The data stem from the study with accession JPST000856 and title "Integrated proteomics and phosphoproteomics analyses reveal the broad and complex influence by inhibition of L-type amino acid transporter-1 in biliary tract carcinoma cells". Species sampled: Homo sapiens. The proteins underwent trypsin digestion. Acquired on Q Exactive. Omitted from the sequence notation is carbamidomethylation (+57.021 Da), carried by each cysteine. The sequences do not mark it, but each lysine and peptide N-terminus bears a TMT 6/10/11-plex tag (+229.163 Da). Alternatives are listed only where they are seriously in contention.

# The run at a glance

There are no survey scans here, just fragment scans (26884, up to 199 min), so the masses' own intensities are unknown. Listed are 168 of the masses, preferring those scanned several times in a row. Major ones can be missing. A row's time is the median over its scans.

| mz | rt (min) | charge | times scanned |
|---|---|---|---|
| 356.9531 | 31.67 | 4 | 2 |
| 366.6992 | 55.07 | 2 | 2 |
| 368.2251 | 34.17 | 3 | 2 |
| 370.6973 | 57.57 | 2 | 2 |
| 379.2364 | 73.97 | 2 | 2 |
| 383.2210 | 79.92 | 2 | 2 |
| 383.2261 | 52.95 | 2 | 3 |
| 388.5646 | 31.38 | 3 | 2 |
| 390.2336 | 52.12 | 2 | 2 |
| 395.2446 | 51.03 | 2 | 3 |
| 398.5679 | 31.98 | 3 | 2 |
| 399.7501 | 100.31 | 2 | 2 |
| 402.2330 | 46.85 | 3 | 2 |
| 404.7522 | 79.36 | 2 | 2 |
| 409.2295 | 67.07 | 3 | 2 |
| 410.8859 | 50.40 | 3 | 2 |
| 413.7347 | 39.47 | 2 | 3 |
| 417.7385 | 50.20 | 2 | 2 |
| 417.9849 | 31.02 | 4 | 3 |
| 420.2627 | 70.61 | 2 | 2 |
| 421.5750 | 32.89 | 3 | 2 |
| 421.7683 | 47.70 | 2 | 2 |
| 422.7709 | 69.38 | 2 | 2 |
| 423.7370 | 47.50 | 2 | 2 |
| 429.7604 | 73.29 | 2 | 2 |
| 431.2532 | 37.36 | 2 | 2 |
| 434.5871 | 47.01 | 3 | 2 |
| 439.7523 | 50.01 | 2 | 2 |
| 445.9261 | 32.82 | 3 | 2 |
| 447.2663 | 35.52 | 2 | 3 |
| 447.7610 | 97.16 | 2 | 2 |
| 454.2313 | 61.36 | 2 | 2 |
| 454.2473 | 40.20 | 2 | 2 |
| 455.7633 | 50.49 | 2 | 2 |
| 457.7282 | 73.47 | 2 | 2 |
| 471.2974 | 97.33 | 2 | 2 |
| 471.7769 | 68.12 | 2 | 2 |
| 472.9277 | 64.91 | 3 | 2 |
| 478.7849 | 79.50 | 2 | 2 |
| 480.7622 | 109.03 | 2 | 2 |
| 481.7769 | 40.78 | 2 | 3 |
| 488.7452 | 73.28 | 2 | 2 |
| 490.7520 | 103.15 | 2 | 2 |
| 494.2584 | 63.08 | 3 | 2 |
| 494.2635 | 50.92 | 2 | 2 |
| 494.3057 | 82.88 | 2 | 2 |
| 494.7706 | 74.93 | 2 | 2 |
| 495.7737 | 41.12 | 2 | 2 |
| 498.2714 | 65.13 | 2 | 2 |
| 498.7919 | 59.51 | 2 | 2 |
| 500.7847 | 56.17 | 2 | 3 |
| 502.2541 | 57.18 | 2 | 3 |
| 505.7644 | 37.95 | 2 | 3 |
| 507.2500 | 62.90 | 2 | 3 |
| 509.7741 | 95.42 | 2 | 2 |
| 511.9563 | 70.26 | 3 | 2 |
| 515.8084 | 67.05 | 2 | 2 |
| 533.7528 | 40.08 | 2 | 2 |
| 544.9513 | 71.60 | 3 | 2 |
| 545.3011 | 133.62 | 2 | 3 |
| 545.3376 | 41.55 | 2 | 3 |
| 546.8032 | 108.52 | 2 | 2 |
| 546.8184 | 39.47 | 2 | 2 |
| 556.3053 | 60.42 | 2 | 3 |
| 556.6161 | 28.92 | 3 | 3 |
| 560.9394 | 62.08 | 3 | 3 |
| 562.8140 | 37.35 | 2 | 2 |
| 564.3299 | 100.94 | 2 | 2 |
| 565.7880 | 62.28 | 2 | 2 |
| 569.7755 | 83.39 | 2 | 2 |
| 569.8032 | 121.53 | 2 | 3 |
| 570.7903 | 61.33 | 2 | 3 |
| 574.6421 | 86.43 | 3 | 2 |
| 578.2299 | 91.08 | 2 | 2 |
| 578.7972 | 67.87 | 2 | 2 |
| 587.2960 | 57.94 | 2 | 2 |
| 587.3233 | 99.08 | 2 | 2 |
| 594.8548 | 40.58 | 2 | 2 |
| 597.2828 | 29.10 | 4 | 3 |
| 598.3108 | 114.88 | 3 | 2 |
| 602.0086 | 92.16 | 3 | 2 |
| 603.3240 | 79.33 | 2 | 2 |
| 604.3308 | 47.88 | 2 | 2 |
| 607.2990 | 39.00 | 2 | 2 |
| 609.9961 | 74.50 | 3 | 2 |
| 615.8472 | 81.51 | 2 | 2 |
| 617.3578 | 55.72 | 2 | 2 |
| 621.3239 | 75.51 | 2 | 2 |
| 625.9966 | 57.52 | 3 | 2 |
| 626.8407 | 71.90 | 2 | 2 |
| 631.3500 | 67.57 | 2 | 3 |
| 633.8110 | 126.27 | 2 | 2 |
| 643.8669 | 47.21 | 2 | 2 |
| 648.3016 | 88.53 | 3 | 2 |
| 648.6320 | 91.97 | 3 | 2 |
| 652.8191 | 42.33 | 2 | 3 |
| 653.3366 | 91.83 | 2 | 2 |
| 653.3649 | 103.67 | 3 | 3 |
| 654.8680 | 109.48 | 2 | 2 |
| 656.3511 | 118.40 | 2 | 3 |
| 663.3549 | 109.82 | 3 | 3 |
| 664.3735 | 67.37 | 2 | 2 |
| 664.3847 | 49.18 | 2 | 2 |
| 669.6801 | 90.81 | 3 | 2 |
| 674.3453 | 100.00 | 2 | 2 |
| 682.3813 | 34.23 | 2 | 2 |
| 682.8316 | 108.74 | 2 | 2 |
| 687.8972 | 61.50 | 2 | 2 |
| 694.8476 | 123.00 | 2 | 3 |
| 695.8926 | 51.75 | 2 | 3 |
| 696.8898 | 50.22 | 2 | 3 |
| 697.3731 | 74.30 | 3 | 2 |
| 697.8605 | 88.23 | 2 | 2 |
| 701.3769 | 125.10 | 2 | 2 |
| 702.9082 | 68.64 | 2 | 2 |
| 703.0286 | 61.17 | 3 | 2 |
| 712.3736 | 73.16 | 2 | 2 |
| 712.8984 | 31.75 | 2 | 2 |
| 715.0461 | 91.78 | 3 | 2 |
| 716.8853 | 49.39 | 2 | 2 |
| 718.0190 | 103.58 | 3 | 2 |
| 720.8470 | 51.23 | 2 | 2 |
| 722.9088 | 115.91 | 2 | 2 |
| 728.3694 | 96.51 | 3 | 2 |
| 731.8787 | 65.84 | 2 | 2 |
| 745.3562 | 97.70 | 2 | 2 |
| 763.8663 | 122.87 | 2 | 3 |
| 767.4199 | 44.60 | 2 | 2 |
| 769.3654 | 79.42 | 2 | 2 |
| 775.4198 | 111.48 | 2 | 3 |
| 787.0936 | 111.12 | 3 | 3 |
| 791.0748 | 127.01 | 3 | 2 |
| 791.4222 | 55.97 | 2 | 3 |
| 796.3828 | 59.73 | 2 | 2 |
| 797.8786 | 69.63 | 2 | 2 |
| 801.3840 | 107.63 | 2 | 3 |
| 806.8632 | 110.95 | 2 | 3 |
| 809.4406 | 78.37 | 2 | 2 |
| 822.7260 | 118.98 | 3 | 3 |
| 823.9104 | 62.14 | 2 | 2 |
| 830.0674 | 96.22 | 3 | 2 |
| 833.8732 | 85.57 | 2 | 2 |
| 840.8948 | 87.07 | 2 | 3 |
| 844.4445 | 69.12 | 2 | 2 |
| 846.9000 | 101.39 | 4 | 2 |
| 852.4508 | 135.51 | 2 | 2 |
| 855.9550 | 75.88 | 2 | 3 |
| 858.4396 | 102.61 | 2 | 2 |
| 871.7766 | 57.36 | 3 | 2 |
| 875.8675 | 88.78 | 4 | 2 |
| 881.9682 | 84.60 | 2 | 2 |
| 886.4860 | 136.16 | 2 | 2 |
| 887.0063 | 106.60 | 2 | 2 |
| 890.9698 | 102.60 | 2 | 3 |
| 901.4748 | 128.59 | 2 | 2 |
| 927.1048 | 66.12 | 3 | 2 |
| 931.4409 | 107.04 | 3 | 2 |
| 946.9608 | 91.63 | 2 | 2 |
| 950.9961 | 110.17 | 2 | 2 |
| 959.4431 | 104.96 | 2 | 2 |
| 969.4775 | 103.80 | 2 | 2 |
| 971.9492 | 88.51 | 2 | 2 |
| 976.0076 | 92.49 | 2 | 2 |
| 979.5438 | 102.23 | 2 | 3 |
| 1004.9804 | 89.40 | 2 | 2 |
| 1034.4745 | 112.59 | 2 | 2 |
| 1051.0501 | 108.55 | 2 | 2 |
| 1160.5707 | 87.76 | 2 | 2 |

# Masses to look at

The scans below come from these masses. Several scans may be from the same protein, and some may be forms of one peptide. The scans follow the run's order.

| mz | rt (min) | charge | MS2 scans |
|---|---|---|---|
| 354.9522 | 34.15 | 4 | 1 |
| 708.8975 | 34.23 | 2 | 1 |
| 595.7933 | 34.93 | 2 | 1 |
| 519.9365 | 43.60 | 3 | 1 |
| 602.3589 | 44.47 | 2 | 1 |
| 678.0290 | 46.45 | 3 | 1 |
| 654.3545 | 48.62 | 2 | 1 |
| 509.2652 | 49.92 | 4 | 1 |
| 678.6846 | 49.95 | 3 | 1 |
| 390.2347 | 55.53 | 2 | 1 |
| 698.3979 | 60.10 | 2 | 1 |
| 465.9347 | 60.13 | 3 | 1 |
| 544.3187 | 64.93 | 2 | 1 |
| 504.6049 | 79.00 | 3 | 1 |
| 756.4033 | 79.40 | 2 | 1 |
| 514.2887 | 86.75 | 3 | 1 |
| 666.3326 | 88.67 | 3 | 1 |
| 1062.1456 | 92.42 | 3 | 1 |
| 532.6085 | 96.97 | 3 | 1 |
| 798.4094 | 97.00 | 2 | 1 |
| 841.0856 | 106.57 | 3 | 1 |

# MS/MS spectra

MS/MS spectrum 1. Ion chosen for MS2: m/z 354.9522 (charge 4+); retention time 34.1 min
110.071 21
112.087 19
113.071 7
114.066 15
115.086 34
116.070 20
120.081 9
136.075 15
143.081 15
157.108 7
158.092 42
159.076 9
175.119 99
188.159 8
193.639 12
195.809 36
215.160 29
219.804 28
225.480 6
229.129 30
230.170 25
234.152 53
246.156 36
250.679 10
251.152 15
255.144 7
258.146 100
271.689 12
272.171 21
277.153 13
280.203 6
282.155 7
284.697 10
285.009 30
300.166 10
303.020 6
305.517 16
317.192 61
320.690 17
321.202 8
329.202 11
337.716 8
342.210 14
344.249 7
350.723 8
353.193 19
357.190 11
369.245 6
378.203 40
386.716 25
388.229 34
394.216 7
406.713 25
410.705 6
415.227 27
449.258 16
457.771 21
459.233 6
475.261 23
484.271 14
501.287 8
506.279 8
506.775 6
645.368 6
Call: RRDDGLSAAAR
Assignment confidence: 0.99
Matched peaks: 175.119 -> y1 +R | 246.156 -> y2 +A | 317.192 -> y3 +A | 388.229 -> y4 +A | 475.261 -> y5 +S | 645.368 -> y7 +GL | 193.639 -> b1++ +R | 271.689 -> b2++ +R | 329.202 -> b3++ +D | 219.804 -> b3+++ | 386.716 -> b4++ +D | 258.146 -> b4+++ | 415.227 -> b5++ +G | 277.153 -> b5+++ | 157.108 -> y1-H2O | 158.092 -> y1-NH3 | 229.129 -> y2-NH3 | 300.166 -> y3-NH3 | 320.690 -> b3-NH3++ | 378.203 -> b4-NH3++ | 406.713 -> b5-NH3++ | 506.279 -> b7-H2O++ | 506.775 -> b7-NH3++ | 115.086 -> AA-CO internal | 143.081 -> AA internal | 159.076 -> SA internal | 112.087 -> imm. R-NH3 | 230.170 -> tag ion

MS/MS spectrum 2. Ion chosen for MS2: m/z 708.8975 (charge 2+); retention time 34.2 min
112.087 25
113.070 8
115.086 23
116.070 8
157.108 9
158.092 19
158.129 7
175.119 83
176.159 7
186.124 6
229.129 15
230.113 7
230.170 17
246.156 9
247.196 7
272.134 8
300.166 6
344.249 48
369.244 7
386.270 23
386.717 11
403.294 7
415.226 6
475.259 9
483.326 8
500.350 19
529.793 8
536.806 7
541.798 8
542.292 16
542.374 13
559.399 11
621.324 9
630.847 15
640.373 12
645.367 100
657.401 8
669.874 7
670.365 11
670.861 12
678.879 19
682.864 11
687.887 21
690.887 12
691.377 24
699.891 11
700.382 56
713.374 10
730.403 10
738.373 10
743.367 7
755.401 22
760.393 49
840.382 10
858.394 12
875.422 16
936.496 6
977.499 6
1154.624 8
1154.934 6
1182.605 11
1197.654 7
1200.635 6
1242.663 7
The same neutral mass as scan 1, in a different charge state and at about the same time. The peaks in common include scan 1's b5++, y1, y2, y5 and y7.
Call: RRDDGLSAAAR
Assignment confidence: 0.99
Matched peaks: 175.119 -> y1 +R | 246.156 -> y2 +A | 475.259 -> y5 +SAA | 645.367 -> y7 +GL | 760.393 -> y8 +D | 875.422 -> y9 +D | 386.270 -> b1 +R | 542.374 -> b2 +R | 657.401 -> b3 +D | 415.226 -> b5++ +DG | 1242.663 -> b10 | 157.108 -> y1-H2O | 158.092 -> y1-NH3 | 229.129 -> y2-NH3 | 300.166 -> y3-NH3 | 743.367 -> y8-NH3 | 858.394 -> y9-NH3 | 640.373 -> b3-NH3 | 755.401 -> b4-NH3 | 541.798 -> b8-H2O++ | 542.292 -> b8-NH3++ | 1154.624 -> b9-NH3 | 699.891 -> precursor-H2O++ | 700.382 -> precursor-NH3++ | 230.113 -> SAA internal | 272.134 -> RD internal | 112.087 -> imm. R-NH3 | 230.170 -> tag ion

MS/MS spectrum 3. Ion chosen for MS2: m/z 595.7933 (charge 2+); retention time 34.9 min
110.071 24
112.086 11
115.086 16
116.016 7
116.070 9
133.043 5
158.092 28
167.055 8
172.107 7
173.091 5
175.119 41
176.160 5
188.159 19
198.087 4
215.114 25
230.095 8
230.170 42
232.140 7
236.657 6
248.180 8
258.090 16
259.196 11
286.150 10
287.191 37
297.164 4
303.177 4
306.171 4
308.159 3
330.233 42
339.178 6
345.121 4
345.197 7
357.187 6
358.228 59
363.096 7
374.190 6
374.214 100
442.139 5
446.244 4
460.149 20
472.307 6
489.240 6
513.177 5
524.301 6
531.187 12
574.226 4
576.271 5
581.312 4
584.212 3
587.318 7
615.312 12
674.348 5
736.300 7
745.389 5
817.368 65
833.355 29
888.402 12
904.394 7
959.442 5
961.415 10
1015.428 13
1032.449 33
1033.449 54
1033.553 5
Call: GAPCSDAAGR
Assignment confidence: 0.99
Matched peaks: 175.119 -> y1 +R | 232.140 -> y2 +G | 303.177 -> y3 +A | 374.214 -> y4 +A | 489.240 -> y5 +D | 576.271 -> y6 +S | 736.300 -> y7 +C | 833.355 -> y8 +P | 904.394 -> y9 +A | 287.191 -> b1 +G | 358.228 -> b2 +A | 615.312 -> b4 +PC | 817.368 -> b6 +SD | 888.402 -> b7 +A | 959.442 -> b8 +A | 158.092 -> y1-NH3 | 215.114 -> y2-NH3 | 286.150 -> y3-NH3 | 357.187 -> y4-NH3 | 259.196 -> a1 | 330.233 -> a2 | 587.318 -> a4 | 230.095 -> PC-CO internal | 258.090 -> PC internal | 345.121 -> PCS internal | 363.096 -> CSD internal | 460.149 -> PCSD internal | 531.187 -> PCSDA internal | 112.086 -> imm. R-NH3 | 133.043 -> imm. C(cam) | 230.170 -> tag ion

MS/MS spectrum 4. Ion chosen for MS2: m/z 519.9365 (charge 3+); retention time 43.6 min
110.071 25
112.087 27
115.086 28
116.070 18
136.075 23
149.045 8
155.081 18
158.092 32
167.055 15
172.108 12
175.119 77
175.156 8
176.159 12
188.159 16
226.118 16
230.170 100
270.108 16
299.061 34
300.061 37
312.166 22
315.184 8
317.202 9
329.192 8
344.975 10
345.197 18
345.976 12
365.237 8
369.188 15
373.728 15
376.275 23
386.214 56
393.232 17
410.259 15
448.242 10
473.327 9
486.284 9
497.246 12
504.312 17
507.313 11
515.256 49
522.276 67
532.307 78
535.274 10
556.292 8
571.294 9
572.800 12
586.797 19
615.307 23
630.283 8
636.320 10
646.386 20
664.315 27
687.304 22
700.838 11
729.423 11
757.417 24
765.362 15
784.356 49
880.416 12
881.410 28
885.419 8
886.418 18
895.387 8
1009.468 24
Call: YRPQPGDEGPGR
Assignment confidence: 0.99
Matched peaks: 175.119 -> y1 +R | 329.192 -> y3 +PG | 386.214 -> y4 +G | 515.256 -> y5 +E | 630.283 -> y6 +D | 687.304 -> y7 +G | 784.356 -> y8 +P | 1009.468 -> y10 +PQ | 393.232 -> b1 +Y | 646.386 -> b3 +RP | 522.276 -> b7++ | 586.797 -> b8++ +E | 615.307 -> b9++ +G | 158.092 -> y1-NH3 | 312.166 -> y3-NH3 | 369.188 -> y4-NH3 | 497.246 -> y5-H2O | 895.387 -> y9-NH3 | 532.307 -> b2-NH3 | 315.184 -> b3-NH3++ | 757.417 -> b4-NH3 | 365.237 -> a1 | 155.081 -> PG internal | 226.118 -> PQ internal | 270.108 -> PGD internal | 112.087 -> imm. R-NH3 | 136.075 -> imm. Y | 230.170 -> tag ion

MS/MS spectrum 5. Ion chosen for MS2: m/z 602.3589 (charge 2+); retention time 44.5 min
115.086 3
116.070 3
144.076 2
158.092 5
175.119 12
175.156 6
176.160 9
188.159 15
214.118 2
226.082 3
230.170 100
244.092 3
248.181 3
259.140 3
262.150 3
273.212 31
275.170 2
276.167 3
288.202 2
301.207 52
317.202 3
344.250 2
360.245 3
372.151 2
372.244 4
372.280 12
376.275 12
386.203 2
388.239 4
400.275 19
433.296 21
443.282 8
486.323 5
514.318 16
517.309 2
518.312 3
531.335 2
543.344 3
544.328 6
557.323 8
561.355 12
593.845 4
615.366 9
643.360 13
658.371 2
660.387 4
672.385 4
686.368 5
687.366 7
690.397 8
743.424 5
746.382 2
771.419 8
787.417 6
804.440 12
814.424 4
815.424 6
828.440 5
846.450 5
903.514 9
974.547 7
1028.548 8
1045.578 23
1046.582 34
Call: AVNEQGK
Assignment confidence: 0.99
Matched peaks: 376.275 -> y1 +K | 433.296 -> y2 +G | 561.355 -> y3 +Q | 690.397 -> y4 +E | 804.440 -> y5 +N | 903.514 -> y6 +V | 301.207 -> b1 +A | 400.275 -> b2 +V | 514.318 -> b3 +N | 643.360 -> b4 +E | 771.419 -> b5 +Q | 828.440 -> b6 +G | 543.344 -> y3-H2O | 544.328 -> y3-NH3 | 672.385 -> y4-H2O | 787.417 -> y5-NH3 | 273.212 -> a1 | 372.280 -> a2 | 486.323 -> a3 | 615.366 -> a4 | 743.424 -> a5 | 593.845 -> precursor-NH3++ | 214.118 -> VN internal | 226.082 -> NE-H2O internal | 244.092 -> NE internal | 372.151 -> NEQ internal | 230.170 -> tag ion

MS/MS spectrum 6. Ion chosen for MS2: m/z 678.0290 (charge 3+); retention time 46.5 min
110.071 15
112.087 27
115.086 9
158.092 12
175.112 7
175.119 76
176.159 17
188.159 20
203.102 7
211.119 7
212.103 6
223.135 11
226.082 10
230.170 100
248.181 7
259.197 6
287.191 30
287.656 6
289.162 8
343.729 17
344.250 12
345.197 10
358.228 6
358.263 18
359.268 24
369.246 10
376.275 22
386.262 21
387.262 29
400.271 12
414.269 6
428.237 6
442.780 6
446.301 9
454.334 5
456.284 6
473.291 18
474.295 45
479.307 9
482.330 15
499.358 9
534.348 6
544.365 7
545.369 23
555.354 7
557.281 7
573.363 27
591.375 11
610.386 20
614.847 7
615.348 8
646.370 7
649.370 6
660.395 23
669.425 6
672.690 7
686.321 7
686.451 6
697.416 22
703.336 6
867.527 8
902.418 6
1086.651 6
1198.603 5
Call: RLQSIGTENTEENRR
Assignment confidence: 0.99
Matched peaks: 175.119 -> y1 +R | 223.135 -> y3++ +NR | 287.656 -> y4++ +E | 499.358 -> b2 +RL | 414.269 -> b5++ +QSI | 442.780 -> b6++ +G | 614.847 -> b9++ +TEN | 158.092 -> y1-NH3 | 428.237 -> y3-NH3 | 557.281 -> y4-NH3 | 686.321 -> y5-NH3 | 482.330 -> b2-NH3 | 610.386 -> b3-NH3 | 697.416 -> b4-NH3 | 867.527 -> b6-NH3 | 112.087 -> imm. R-NH3 | 230.170 -> tag ion | 615.348 -> b9++ iso1

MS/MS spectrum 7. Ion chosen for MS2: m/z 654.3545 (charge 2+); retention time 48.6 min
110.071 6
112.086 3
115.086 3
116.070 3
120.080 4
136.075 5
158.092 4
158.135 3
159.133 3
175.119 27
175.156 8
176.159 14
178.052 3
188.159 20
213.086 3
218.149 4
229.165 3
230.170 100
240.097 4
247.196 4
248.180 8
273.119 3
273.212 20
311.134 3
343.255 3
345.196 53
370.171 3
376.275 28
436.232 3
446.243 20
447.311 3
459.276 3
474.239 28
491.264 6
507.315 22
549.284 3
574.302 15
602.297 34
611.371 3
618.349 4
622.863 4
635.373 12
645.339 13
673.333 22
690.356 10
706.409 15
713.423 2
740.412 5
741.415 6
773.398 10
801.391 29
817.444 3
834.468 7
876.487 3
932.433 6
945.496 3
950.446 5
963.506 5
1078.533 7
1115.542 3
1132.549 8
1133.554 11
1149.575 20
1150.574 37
Call: DEQAQMK
Assignment confidence: 0.99
Matched peaks: 376.275 -> y1 +K | 507.315 -> y2 +M | 635.373 -> y3 +Q | 706.409 -> y4 +A | 834.468 -> y5 +Q | 963.506 -> y6 +E | 345.196 -> b1 +D | 474.239 -> b2 +E | 602.297 -> b3 +Q | 673.333 -> b4 +A | 801.391 -> b5 +Q | 932.433 -> b6 +M | 618.349 -> y3-NH3 | 817.444 -> y5-NH3 | 945.496 -> y6-H2O | 446.243 -> a2 | 574.302 -> a3 | 645.339 -> a4 | 773.398 -> a5 | 230.170 -> tag ion

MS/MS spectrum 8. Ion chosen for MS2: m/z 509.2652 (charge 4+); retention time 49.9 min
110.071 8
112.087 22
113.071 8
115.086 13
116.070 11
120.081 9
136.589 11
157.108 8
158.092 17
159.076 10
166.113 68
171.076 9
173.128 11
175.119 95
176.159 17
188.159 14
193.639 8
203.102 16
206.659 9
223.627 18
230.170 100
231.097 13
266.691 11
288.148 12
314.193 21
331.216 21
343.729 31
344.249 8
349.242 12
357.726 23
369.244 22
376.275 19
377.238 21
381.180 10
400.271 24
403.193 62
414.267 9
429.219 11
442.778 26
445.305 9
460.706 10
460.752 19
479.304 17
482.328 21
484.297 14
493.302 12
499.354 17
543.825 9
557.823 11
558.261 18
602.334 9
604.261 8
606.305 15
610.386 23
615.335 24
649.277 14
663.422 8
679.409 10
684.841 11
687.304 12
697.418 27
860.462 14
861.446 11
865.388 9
Compared with scan 6, this peptide measures about 1.97 Da heavier. Recurring here: that scan's b2, b5++, b6++ and y1.
Call: RLQSIGTEN(deam)TEEN(deam)RR
Assignment confidence: 0.99
Matched peaks: 175.119 -> y1 +R | 331.216 -> y2 +R | 166.113 -> y2++ | 223.627 -> y3++ +N(deam) | 288.148 -> y4++ +E | 403.193 -> y6++ +TE | 460.706 -> y7++ +N(deam) | 604.261 -> y10++ +GTE | 193.639 -> b1++ +R | 499.354 -> b2 +L | 357.726 -> b4++ +QS | 414.267 -> b5++ +I | 442.778 -> b6++ +G | 493.302 -> b7++ +T | 557.823 -> b8++ +E | 615.335 -> b9++ +N(deam) | 157.108 -> y1-H2O | 158.092 -> y1-NH3 | 314.193 -> y2-NH3 | 429.219 -> y3-NH3 | 558.261 -> y4-NH3 | 687.304 -> y5-NH3 | 482.328 -> b2-NH3 | 610.386 -> b3-NH3 | 697.418 -> b4-NH3 | 484.297 -> b7-H2O++ | 159.076 -> GT internal | 203.102 -> TE-CO internal | 231.097 -> TE internal | 112.087 -> imm. R-NH3 | 230.170 -> tag ion

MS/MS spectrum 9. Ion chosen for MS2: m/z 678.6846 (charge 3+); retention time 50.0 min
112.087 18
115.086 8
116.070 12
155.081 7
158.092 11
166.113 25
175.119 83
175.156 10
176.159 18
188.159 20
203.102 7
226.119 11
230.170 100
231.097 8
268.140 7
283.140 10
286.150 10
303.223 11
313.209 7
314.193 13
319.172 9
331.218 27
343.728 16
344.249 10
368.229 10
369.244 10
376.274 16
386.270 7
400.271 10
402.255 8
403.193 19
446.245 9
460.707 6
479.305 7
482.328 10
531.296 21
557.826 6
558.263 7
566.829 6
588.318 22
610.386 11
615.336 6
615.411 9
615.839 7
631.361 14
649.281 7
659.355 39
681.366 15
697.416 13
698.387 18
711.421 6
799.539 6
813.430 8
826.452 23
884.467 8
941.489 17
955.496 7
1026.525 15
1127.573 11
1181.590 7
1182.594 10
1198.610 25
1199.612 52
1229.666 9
The same neutral mass as scan 8, in a different charge state and at about the same time. Recurring here: scan 8's b8++, b9++, y1, y2, y2++, y6++ and y7++.
Call: RLQSIGTEN(deam)TEEN(deam)RR
Assignment confidence: 0.80
Matched peaks: 175.119 -> y1 +R | 331.218 -> y2 +R | 166.113 -> y2++ | 446.245 -> y3 +N(deam) | 403.193 -> y6++ +TEE | 460.707 -> y7++ +N(deam) | 386.270 -> b1 +R | 557.826 -> b8++ | 1229.666 -> b9 +N(deam) | 615.336 -> b9++ | 158.092 -> y1-NH3 | 313.209 -> y2-H2O | 314.193 -> y2-NH3 | 558.263 -> y4-NH3 | 482.328 -> b2-NH3 | 610.386 -> b3-NH3 | 697.416 -> b4-NH3 | 112.087 -> imm. R-NH3 | 230.170 -> tag ion | 615.839 -> b9++ iso1

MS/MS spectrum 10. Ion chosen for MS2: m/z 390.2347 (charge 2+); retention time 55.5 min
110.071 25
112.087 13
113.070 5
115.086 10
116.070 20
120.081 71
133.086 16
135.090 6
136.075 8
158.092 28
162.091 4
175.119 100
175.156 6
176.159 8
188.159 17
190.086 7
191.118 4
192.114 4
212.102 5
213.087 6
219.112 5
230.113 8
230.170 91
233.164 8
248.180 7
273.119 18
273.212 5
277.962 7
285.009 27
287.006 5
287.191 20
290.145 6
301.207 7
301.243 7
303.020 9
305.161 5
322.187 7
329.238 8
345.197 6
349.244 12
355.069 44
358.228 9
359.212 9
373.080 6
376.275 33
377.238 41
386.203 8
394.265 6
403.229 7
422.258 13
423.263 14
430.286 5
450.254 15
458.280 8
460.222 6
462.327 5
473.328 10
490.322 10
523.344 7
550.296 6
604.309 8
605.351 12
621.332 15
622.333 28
Call: no confident match

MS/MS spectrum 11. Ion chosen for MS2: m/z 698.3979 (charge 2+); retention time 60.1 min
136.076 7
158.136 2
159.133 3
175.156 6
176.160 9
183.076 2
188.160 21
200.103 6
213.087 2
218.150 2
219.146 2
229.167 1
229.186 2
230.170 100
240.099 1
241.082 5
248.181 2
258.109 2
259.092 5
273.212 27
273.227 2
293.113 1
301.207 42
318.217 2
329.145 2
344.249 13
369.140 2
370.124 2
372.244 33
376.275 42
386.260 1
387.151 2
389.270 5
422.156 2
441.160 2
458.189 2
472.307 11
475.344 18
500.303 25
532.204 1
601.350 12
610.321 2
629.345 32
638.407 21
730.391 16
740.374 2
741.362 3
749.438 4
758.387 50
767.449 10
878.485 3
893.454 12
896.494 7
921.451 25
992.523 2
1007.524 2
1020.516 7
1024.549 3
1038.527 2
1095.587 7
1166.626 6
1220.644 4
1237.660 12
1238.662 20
Call: AAQEEYVK
Assignment confidence: 0.99
Matched peaks: 376.275 -> y1 +K | 475.344 -> y2 +V | 638.407 -> y3 +Y | 767.449 -> y4 +E | 896.494 -> y5 +E | 1024.549 -> y6 +Q | 1095.587 -> y7 +A | 301.207 -> b1 +A | 372.244 -> b2 +A | 500.303 -> b3 +Q | 629.345 -> b4 +E | 758.387 -> b5 +E | 921.451 -> b6 +Y | 1020.516 -> b7 +V | 749.438 -> y4-H2O | 878.485 -> y5-H2O | 1007.524 -> y6-NH3 | 740.374 -> b5-H2O | 741.362 -> b5-NH3 | 273.212 -> a1 | 344.249 -> a2 | 472.307 -> a3 | 601.350 -> a4 | 730.391 -> a5 | 893.454 -> a6 | 992.523 -> a7 | 200.103 -> AQ internal | 240.099 -> QE-H2O internal | 241.082 -> EE-H2O internal | 258.109 -> QE internal | 259.092 -> EE internal | 293.113 -> EY internal | 329.145 -> AQE internal | 369.140 -> QEE-H2O internal | 387.151 -> QEE internal | 422.156 -> EEY internal | 458.189 -> AQEE internal | 136.076 -> imm. Y | 230.170 -> tag ion

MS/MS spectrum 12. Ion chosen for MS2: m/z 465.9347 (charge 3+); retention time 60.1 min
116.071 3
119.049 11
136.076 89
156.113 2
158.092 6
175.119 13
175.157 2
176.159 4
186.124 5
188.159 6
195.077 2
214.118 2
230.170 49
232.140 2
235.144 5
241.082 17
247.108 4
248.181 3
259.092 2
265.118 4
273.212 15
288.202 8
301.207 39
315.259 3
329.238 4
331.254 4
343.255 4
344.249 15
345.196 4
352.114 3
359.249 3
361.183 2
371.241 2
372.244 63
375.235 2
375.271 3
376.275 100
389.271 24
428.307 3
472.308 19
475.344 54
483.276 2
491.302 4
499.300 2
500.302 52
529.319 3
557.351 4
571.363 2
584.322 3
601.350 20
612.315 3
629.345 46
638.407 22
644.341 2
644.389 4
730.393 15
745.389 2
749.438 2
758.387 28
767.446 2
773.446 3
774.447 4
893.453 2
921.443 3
The same neutral mass as scan 11, at another charge and at about the same time. Recurring here: that scan's b3, b4, b5, b6, y1, y2, y3 and y4.
Call: AAQEEYVK
Assignment confidence: 0.99
Matched peaks: 376.275 -> y1 +K | 475.344 -> y2 +V | 638.407 -> y3 +Y | 767.446 -> y4 +E | 301.207 -> b1 +A | 372.244 -> b2 +A | 500.302 -> b3 +Q | 629.345 -> b4 +E | 758.387 -> b5 +E | 921.443 -> b6 +Y | 359.249 -> y1-NH3 | 749.438 -> y4-H2O | 483.276 -> b3-NH3 | 612.315 -> b4-NH3 | 273.212 -> a1 | 344.249 -> a2 | 472.308 -> a3 | 601.350 -> a4 | 730.393 -> a5 | 893.453 -> a6 | 241.082 -> EE-H2O internal | 259.092 -> EE internal | 136.076 -> imm. Y | 230.170 -> tag ion

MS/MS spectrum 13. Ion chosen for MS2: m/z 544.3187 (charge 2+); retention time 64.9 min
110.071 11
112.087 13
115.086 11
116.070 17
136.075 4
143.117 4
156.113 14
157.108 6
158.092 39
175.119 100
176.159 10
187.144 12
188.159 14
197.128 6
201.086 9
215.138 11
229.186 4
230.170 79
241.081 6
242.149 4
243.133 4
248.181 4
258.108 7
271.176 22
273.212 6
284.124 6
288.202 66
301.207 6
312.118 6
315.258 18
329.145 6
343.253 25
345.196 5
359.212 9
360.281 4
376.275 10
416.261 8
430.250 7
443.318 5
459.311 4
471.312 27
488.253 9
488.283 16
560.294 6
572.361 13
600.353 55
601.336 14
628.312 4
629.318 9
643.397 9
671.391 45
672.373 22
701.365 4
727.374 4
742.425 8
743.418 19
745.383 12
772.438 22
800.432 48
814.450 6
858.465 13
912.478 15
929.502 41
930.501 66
Call: LQEAELR
Assignment confidence: 0.95
Matched peaks: 175.119 -> y1 +R | 288.202 -> y2 +L | 488.283 -> y4 +AE | 745.383 -> y6 +QE | 343.253 -> b1 +L | 471.312 -> b2 +Q | 600.353 -> b3 +E | 671.391 -> b4 +A | 800.432 -> b5 +E | 157.108 -> y1-H2O | 158.092 -> y1-NH3 | 271.176 -> y2-NH3 | 727.374 -> y6-H2O | 315.258 -> a1 | 443.318 -> a2 | 572.361 -> a3 | 643.397 -> a4 | 772.438 -> a5 | 201.086 -> EA internal | 215.138 -> EL-CO internal | 243.133 -> EL internal | 258.108 -> QE internal | 329.145 -> QEA internal | 112.087 -> imm. R-NH3 | 230.170 -> tag ion

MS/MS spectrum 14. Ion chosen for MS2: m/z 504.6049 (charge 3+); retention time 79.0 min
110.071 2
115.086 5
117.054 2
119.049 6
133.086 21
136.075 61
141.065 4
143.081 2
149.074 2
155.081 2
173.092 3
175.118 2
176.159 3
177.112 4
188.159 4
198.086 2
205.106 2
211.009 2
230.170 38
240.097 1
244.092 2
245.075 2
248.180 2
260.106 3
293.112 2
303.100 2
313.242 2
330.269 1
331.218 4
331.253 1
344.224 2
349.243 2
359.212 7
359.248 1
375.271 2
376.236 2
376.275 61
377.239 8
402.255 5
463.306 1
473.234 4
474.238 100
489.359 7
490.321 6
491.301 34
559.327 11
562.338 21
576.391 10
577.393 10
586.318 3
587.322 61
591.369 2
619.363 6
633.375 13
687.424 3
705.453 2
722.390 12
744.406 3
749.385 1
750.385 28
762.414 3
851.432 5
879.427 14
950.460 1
Call: EDLYEAADK
Assignment confidence: 0.99
Matched peaks: 376.275 -> y1 +K | 491.301 -> y2 +D | 562.338 -> y3 +A | 633.375 -> y4 +A | 762.414 -> y5 +E | 359.212 -> b1 +E | 474.238 -> b2 +D | 587.322 -> b3 +L | 750.385 -> b4 +Y | 879.427 -> b5 +E | 950.460 -> b6 +A | 359.248 -> y1-NH3 | 744.406 -> y5-H2O | 331.218 -> a1 | 559.327 -> a3 | 722.390 -> a4 | 851.432 -> a5 | 115.086 -> AA-CO internal | 143.081 -> AA internal | 293.112 -> YE internal | 136.075 -> imm. Y | 230.170 -> tag ion

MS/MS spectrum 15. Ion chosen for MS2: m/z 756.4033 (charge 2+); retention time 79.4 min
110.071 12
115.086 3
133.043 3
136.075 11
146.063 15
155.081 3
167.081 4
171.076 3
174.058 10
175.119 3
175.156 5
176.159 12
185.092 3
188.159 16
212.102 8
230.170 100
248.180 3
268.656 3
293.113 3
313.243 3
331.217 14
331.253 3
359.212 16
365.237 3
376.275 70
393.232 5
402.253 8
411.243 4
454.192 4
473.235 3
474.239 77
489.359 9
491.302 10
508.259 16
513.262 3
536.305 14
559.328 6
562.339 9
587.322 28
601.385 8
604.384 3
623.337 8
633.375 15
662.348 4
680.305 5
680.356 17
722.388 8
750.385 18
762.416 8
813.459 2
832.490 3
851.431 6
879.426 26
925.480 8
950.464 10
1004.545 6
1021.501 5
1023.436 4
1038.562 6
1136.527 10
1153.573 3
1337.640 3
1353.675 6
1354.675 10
Same neutral mass as scan 14, at another charge and at about the same time. Recurring here: that scan's b4, b5, b6, y1, y2, y3, y4 and y5.
Call: EDLYEAADK
Assignment confidence: 0.99
Matched peaks: 376.275 -> y1 +K | 491.302 -> y2 +D | 562.339 -> y3 +A | 633.375 -> y4 +A | 762.416 -> y5 +E | 925.480 -> y6 +Y | 1038.562 -> y7 +L | 359.212 -> b1 +E | 474.239 -> b2 +D | 587.322 -> b3 +L | 750.385 -> b4 +Y | 879.426 -> b5 +E | 950.464 -> b6 +A | 1021.501 -> b7 +A | 1136.527 -> b8 +D | 331.217 -> a1 | 559.328 -> a3 | 722.388 -> a4 | 851.431 -> a5 | 293.113 -> YE internal | 136.075 -> imm. Y | 230.170 -> tag ion

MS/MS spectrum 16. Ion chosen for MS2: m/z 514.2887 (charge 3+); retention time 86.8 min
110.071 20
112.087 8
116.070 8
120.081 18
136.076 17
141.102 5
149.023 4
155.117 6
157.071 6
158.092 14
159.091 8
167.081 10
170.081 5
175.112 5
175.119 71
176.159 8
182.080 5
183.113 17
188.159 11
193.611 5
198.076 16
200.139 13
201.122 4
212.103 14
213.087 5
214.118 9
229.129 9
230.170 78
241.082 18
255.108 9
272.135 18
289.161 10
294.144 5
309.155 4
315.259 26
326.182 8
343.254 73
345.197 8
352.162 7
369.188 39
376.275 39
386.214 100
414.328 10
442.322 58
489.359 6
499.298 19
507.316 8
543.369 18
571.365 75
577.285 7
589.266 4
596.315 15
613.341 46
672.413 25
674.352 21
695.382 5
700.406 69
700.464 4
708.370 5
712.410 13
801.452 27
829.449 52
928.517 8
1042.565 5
Call: LVEEEVNIPNR
Assignment confidence: 0.99
Matched peaks: 175.119 -> y1 +R | 289.161 -> y2 +N | 386.214 -> y3 +P | 193.611 -> y3++ | 499.298 -> y4 +I | 613.341 -> y5 +N | 712.410 -> y6 +V | 343.254 -> b1 +L | 442.322 -> b2 +V | 571.365 -> b3 +E | 700.406 -> b4 +E | 829.449 -> b5 +E | 928.517 -> b6 +V | 1042.565 -> b7 +N | 158.092 -> y1-NH3 | 272.135 -> y2-NH3 | 369.188 -> y3-NH3 | 596.315 -> y5-NH3 | 695.382 -> y6-NH3 | 315.259 -> a1 | 414.328 -> a2 | 543.369 -> a3 | 672.413 -> a4 | 801.452 -> a5 | 212.103 -> PN internal | 214.118 -> VN internal | 112.087 -> imm. R-NH3 | 230.170 -> tag ion

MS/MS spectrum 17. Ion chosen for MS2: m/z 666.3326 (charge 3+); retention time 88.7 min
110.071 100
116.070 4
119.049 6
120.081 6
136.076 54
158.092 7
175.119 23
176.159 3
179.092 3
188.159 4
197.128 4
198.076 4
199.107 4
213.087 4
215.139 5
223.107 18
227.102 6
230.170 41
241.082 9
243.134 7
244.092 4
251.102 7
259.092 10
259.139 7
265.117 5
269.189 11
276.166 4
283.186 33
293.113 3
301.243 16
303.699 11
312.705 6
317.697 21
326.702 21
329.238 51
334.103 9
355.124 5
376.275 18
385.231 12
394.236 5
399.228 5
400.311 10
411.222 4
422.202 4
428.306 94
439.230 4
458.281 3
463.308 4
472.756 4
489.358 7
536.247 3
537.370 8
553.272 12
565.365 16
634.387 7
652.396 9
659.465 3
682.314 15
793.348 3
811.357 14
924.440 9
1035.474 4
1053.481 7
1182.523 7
Call: VVHSYEELEENYTR
Assignment confidence: 0.99
Matched peaks: 175.119 -> y1 +R | 276.166 -> y2 +T | 439.230 -> y3 +Y | 553.272 -> y4 +N | 682.314 -> y5 +E | 811.357 -> y6 +E | 924.440 -> y7 +L | 1053.481 -> y8 +E | 1182.523 -> y9 +E | 329.238 -> b1 +V | 428.306 -> b2 +V | 565.365 -> b3 +H | 283.186 -> b3++ | 652.396 -> b4 +S | 326.702 -> b4++ | 472.756 -> b6++ +YE | 158.092 -> y1-NH3 | 259.139 -> y2-NH3 | 422.202 -> y3-NH3 | 536.247 -> y4-NH3 | 793.348 -> y6-H2O | 1035.474 -> y8-H2O | 634.387 -> b4-H2O | 317.697 -> b4-H2O++ | 399.228 -> b5-H2O++ | 301.243 -> a1 | 400.311 -> a2 | 537.370 -> a3 | 215.139 -> EL-CO internal | 223.107 -> SY-CO internal | 241.082 -> EE-H2O internal | 243.134 -> EL internal | 244.092 -> EN internal | 251.102 -> SY internal | 259.092 -> EE internal | 265.117 -> YT internal | 293.113 -> YE internal | 110.071 -> imm. H | 136.076 -> imm. Y | 230.170 -> tag ion

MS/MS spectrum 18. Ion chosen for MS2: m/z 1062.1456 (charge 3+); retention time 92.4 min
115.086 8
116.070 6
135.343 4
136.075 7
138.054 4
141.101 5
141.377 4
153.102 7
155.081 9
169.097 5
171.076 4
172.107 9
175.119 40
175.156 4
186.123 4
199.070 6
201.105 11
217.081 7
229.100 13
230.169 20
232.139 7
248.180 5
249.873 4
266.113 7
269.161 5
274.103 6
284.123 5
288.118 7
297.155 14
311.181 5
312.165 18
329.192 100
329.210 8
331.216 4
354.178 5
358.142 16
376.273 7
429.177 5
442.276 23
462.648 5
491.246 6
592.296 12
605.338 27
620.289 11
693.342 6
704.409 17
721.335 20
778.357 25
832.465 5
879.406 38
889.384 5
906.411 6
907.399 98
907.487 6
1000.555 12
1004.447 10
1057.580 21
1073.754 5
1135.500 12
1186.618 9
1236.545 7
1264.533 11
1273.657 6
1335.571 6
Call: TCETGEPMEAESGDTSSEGPAQVYLPGR
Assignment confidence: 0.99
Matched peaks: 175.119 -> y1 +R | 232.139 -> y2 +G | 329.192 -> y3 +P | 442.276 -> y4 +L | 605.338 -> y5 +Y | 704.409 -> y6 +V | 832.465 -> y7 +Q | 1000.555 -> y9 +PA | 1057.580 -> y10 +G | 1186.618 -> y11 +E | 1273.657 -> y12 +S | 331.216 -> b1 +T | 491.246 -> b2 +C | 620.289 -> b3 +E | 721.335 -> b4 +T | 778.357 -> b5 +G | 907.399 -> b6 +E | 1004.447 -> b7 +P | 1135.500 -> b8 +M | 1264.533 -> b9 +E | 1335.571 -> b10 +A | 311.181 -> y3-H2O | 312.165 -> y3-NH3 | 889.384 -> b6-H2O | 592.296 -> a3 | 693.342 -> a4 | 879.406 -> a6 | 1236.545 -> a9 | 141.101 -> PA-CO internal | 155.081 -> GP internal | 169.097 -> PA internal | 199.070 -> ES-H2O internal | 201.105 -> PM-CO internal | 217.081 -> ES internal | 229.100 -> PM internal | 266.113 -> GEP-H2O internal | 274.103 -> ESG internal | 284.123 -> GEP internal | 288.118 -> ETG internal | 297.155 -> PAQ internal | 354.178 -> GPAQ internal | 358.142 -> EPM internal | 429.177 -> PMEA internal | 136.075 -> imm. Y | 230.169 -> tag ion

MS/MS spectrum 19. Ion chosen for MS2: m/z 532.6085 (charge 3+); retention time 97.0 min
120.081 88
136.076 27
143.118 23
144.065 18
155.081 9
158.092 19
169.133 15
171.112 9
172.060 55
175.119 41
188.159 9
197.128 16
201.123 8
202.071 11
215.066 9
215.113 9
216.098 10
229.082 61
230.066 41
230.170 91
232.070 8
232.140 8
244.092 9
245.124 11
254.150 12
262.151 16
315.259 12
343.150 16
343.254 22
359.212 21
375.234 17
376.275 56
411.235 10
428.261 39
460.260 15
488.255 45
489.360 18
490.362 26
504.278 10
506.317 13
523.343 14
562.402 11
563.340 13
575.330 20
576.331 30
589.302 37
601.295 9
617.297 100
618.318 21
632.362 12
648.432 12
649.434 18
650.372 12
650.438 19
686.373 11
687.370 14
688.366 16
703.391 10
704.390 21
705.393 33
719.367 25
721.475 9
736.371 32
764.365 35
Call: EEEFLTNELSR
Assignment confidence: 0.99
Matched peaks: 175.119 -> y1 +R | 262.151 -> y2 +S | 375.234 -> y3 +L | 504.278 -> y4 +E | 618.318 -> y5 +N | 719.367 -> y6 +T | 359.212 -> b1 +E | 488.255 -> b2 +E | 617.297 -> b3 +E | 764.365 -> b4 +F | 158.092 -> y1-NH3 | 245.124 -> y2-NH3 | 601.295 -> y5-NH3 | 460.260 -> a2 | 589.302 -> a3 | 736.371 -> a4 | 120.081 -> imm. F | 230.170 -> tag ion

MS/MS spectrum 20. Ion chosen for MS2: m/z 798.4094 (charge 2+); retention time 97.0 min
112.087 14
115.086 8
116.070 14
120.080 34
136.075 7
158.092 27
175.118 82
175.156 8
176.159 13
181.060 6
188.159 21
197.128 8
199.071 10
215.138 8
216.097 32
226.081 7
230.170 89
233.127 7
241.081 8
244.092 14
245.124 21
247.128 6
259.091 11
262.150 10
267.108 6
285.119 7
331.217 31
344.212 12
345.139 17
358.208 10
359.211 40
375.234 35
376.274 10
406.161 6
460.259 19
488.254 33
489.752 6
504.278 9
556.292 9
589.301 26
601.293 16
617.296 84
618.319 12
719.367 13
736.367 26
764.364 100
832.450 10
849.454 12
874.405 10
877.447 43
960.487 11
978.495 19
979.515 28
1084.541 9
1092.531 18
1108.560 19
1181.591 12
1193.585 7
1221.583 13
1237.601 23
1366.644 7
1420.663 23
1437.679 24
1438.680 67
Same neutral mass as scan 19, in a different charge state and at about the same time. Recurring here: scan 19's b3, b4, y1, y2, y3, y4, y5 and y6.
Call: EEEFLTNELSR
Assignment confidence: 0.99
Matched peaks: 175.118 -> y1 +R | 262.150 -> y2 +S | 375.234 -> y3 +L | 504.278 -> y4 +E | 618.319 -> y5 +N | 719.367 -> y6 +T | 832.450 -> y7 +L | 979.515 -> y8 +F | 1108.560 -> y9 +E | 1237.601 -> y10 +E | 359.211 -> b1 +E | 488.254 -> b2 +E | 617.296 -> b3 +E | 764.364 -> b4 +F | 877.447 -> b5 +L | 978.495 -> b6 +T | 1092.531 -> b7 +N | 1221.583 -> b8 +E | 158.092 -> y1-NH3 | 245.124 -> y2-NH3 | 358.208 -> y3-NH3 | 601.293 -> y5-NH3 | 960.487 -> b6-H2O | 331.217 -> a1 | 460.259 -> a2 | 589.301 -> a3 | 736.367 -> a4 | 849.454 -> a5 | 1193.585 -> a8 | 197.128 -> LT-H2O internal | 215.138 -> LT internal | 216.097 -> TN internal | 226.081 -> NE-H2O internal | 241.081 -> EE-H2O internal | 244.092 -> NE internal | 259.091 -> EE internal | 345.139 -> TNE internal | 406.161 -> EEF internal | 112.087 -> imm. R-NH3 | 120.080 -> imm. F | 230.170 -> tag ion

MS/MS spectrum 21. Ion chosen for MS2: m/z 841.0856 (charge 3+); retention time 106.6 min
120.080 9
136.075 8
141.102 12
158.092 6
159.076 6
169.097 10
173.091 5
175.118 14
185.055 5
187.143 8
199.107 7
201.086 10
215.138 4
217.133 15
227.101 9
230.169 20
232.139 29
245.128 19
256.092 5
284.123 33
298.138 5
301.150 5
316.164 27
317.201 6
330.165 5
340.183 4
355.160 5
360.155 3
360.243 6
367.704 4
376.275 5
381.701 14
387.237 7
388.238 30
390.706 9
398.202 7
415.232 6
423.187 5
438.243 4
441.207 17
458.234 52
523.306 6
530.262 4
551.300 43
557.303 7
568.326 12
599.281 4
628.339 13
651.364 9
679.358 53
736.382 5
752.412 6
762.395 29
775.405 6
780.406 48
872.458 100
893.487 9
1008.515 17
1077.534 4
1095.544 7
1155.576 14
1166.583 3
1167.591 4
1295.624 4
Call: SAYQTIDSAEAPADPFAVPEGR
Assignment confidence: 0.99
Matched peaks: 175.118 -> y1 +R | 232.139 -> y2 +G | 458.234 -> y4 +PE | 557.303 -> y5 +V | 628.339 -> y6 +A | 775.405 -> y7 +F | 872.458 -> y8 +P | 1155.576 -> y11 +PAD | 317.201 -> b1 +S | 388.238 -> b2 +A | 551.300 -> b3 +Y | 679.358 -> b4 +Q | 780.406 -> b5 +T | 893.487 -> b6 +I | 1008.515 -> b7 +D | 1095.544 -> b8 +S | 1166.583 -> b9 +A | 1295.624 -> b10 +E | 158.092 -> y1-NH3 | 441.207 -> y4-NH3 | 762.395 -> b5-H2O | 1077.534 -> b8-H2O | 360.243 -> a2 | 523.306 -> a3 | 651.364 -> a4 | 752.412 -> a5 | 141.102 -> AP-CO internal | 159.076 -> SA internal | 169.097 -> AP internal | 173.091 -> AE-CO internal | 187.143 -> TI-CO internal | 199.107 -> PE-CO internal | 201.086 -> AE internal | 215.138 -> TI internal | 217.133 -> PF-CO internal | 227.101 -> PE internal | 245.128 -> PF internal | 284.123 -> PAD internal | 298.138 -> EAP internal | 316.164 -> PFA internal | 330.165 -> TID internal | 355.160 -> APAD internal | 360.155 -> DPF internal | 415.232 -> PFAV internal | 599.281 -> PADPFA internal | 120.080 -> imm. F | 136.075 -> imm. Y | 230.169 -> tag ion | 1167.591 -> b9 iso1

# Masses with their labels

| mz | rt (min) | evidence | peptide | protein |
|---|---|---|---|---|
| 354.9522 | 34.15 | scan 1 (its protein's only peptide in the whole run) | RRDDGLSAAAR | SERF2 (rests on one peptide) |
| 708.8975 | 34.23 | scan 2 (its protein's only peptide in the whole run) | RRDDGLSAAAR | SERF2 (rests on one peptide) |
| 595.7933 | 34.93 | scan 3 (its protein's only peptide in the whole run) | GAPCSDAAGR | CTBS (rests on one peptide) |
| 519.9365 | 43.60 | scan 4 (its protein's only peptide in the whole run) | YRPQPGDEGPGR | DNAJC25 (rests on one peptide) |
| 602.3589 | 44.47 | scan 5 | AVNEQGK | PTGES2 |
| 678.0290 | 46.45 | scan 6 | RLQSIGTENTEENRR | ALDOA |
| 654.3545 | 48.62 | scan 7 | DEQAQMK | GRWD1 |
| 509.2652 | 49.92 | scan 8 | RLQSIGTEN(deam)TEEN(deam)RR | ALDOA |
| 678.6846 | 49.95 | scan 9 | RLQSIGTEN(deam)TEEN(deam)RR (uncertain) | ALDOA, if the peptide is right |
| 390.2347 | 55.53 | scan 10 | no label | - |
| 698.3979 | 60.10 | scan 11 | AAQEEYVK | ALDOA |
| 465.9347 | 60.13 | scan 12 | AAQEEYVK | ALDOA |
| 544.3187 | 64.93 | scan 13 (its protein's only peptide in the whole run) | LQEAELR | AKAP17A (rests on one peptide) |
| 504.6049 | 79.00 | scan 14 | EDLYEAADK | PTGES2 |
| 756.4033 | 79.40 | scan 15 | EDLYEAADK | PTGES2 |
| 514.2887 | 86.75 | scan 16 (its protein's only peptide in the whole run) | LVEEEVNIPNR | MAT2B (rests on one peptide) |
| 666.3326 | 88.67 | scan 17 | VVHSYEELEENYTR | PC |
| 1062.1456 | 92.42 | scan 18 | TCETGEPMEAESGDTSSEGPAQVYLPGR | GRWD1 |
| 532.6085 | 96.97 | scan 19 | EEEFLTNELSR | CCDC6 |
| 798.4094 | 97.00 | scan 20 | EEEFLTNELSR | CCDC6 |
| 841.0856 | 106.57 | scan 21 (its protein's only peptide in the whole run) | SAYQTIDSAEAPADPFAVPEGR | AGTRAP (rests on one peptide) |

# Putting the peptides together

- Scans 5, 14 and 15: 2 peptides of Prostaglandin E synthase 2 (PTGES2, Q9H7Z7). These scans cover residues 194-200 and 305-313 of its 377 residues.
- Scans 6, 8, 11 and 12: 2 peptides of Fructose-bisphosphate aldolase A (ALDOA, P04075). These scans cover residues 43-57 and 323-330 of its 364 residues. Scan 9 may belong here too.
- Scans 7 and 18: 2 peptides of Glutamate-rich WD repeat-containing protein 1 (GRWD1, Q9BQ67). These scans cover residues 10-37 and 199-205 of its 446 residues.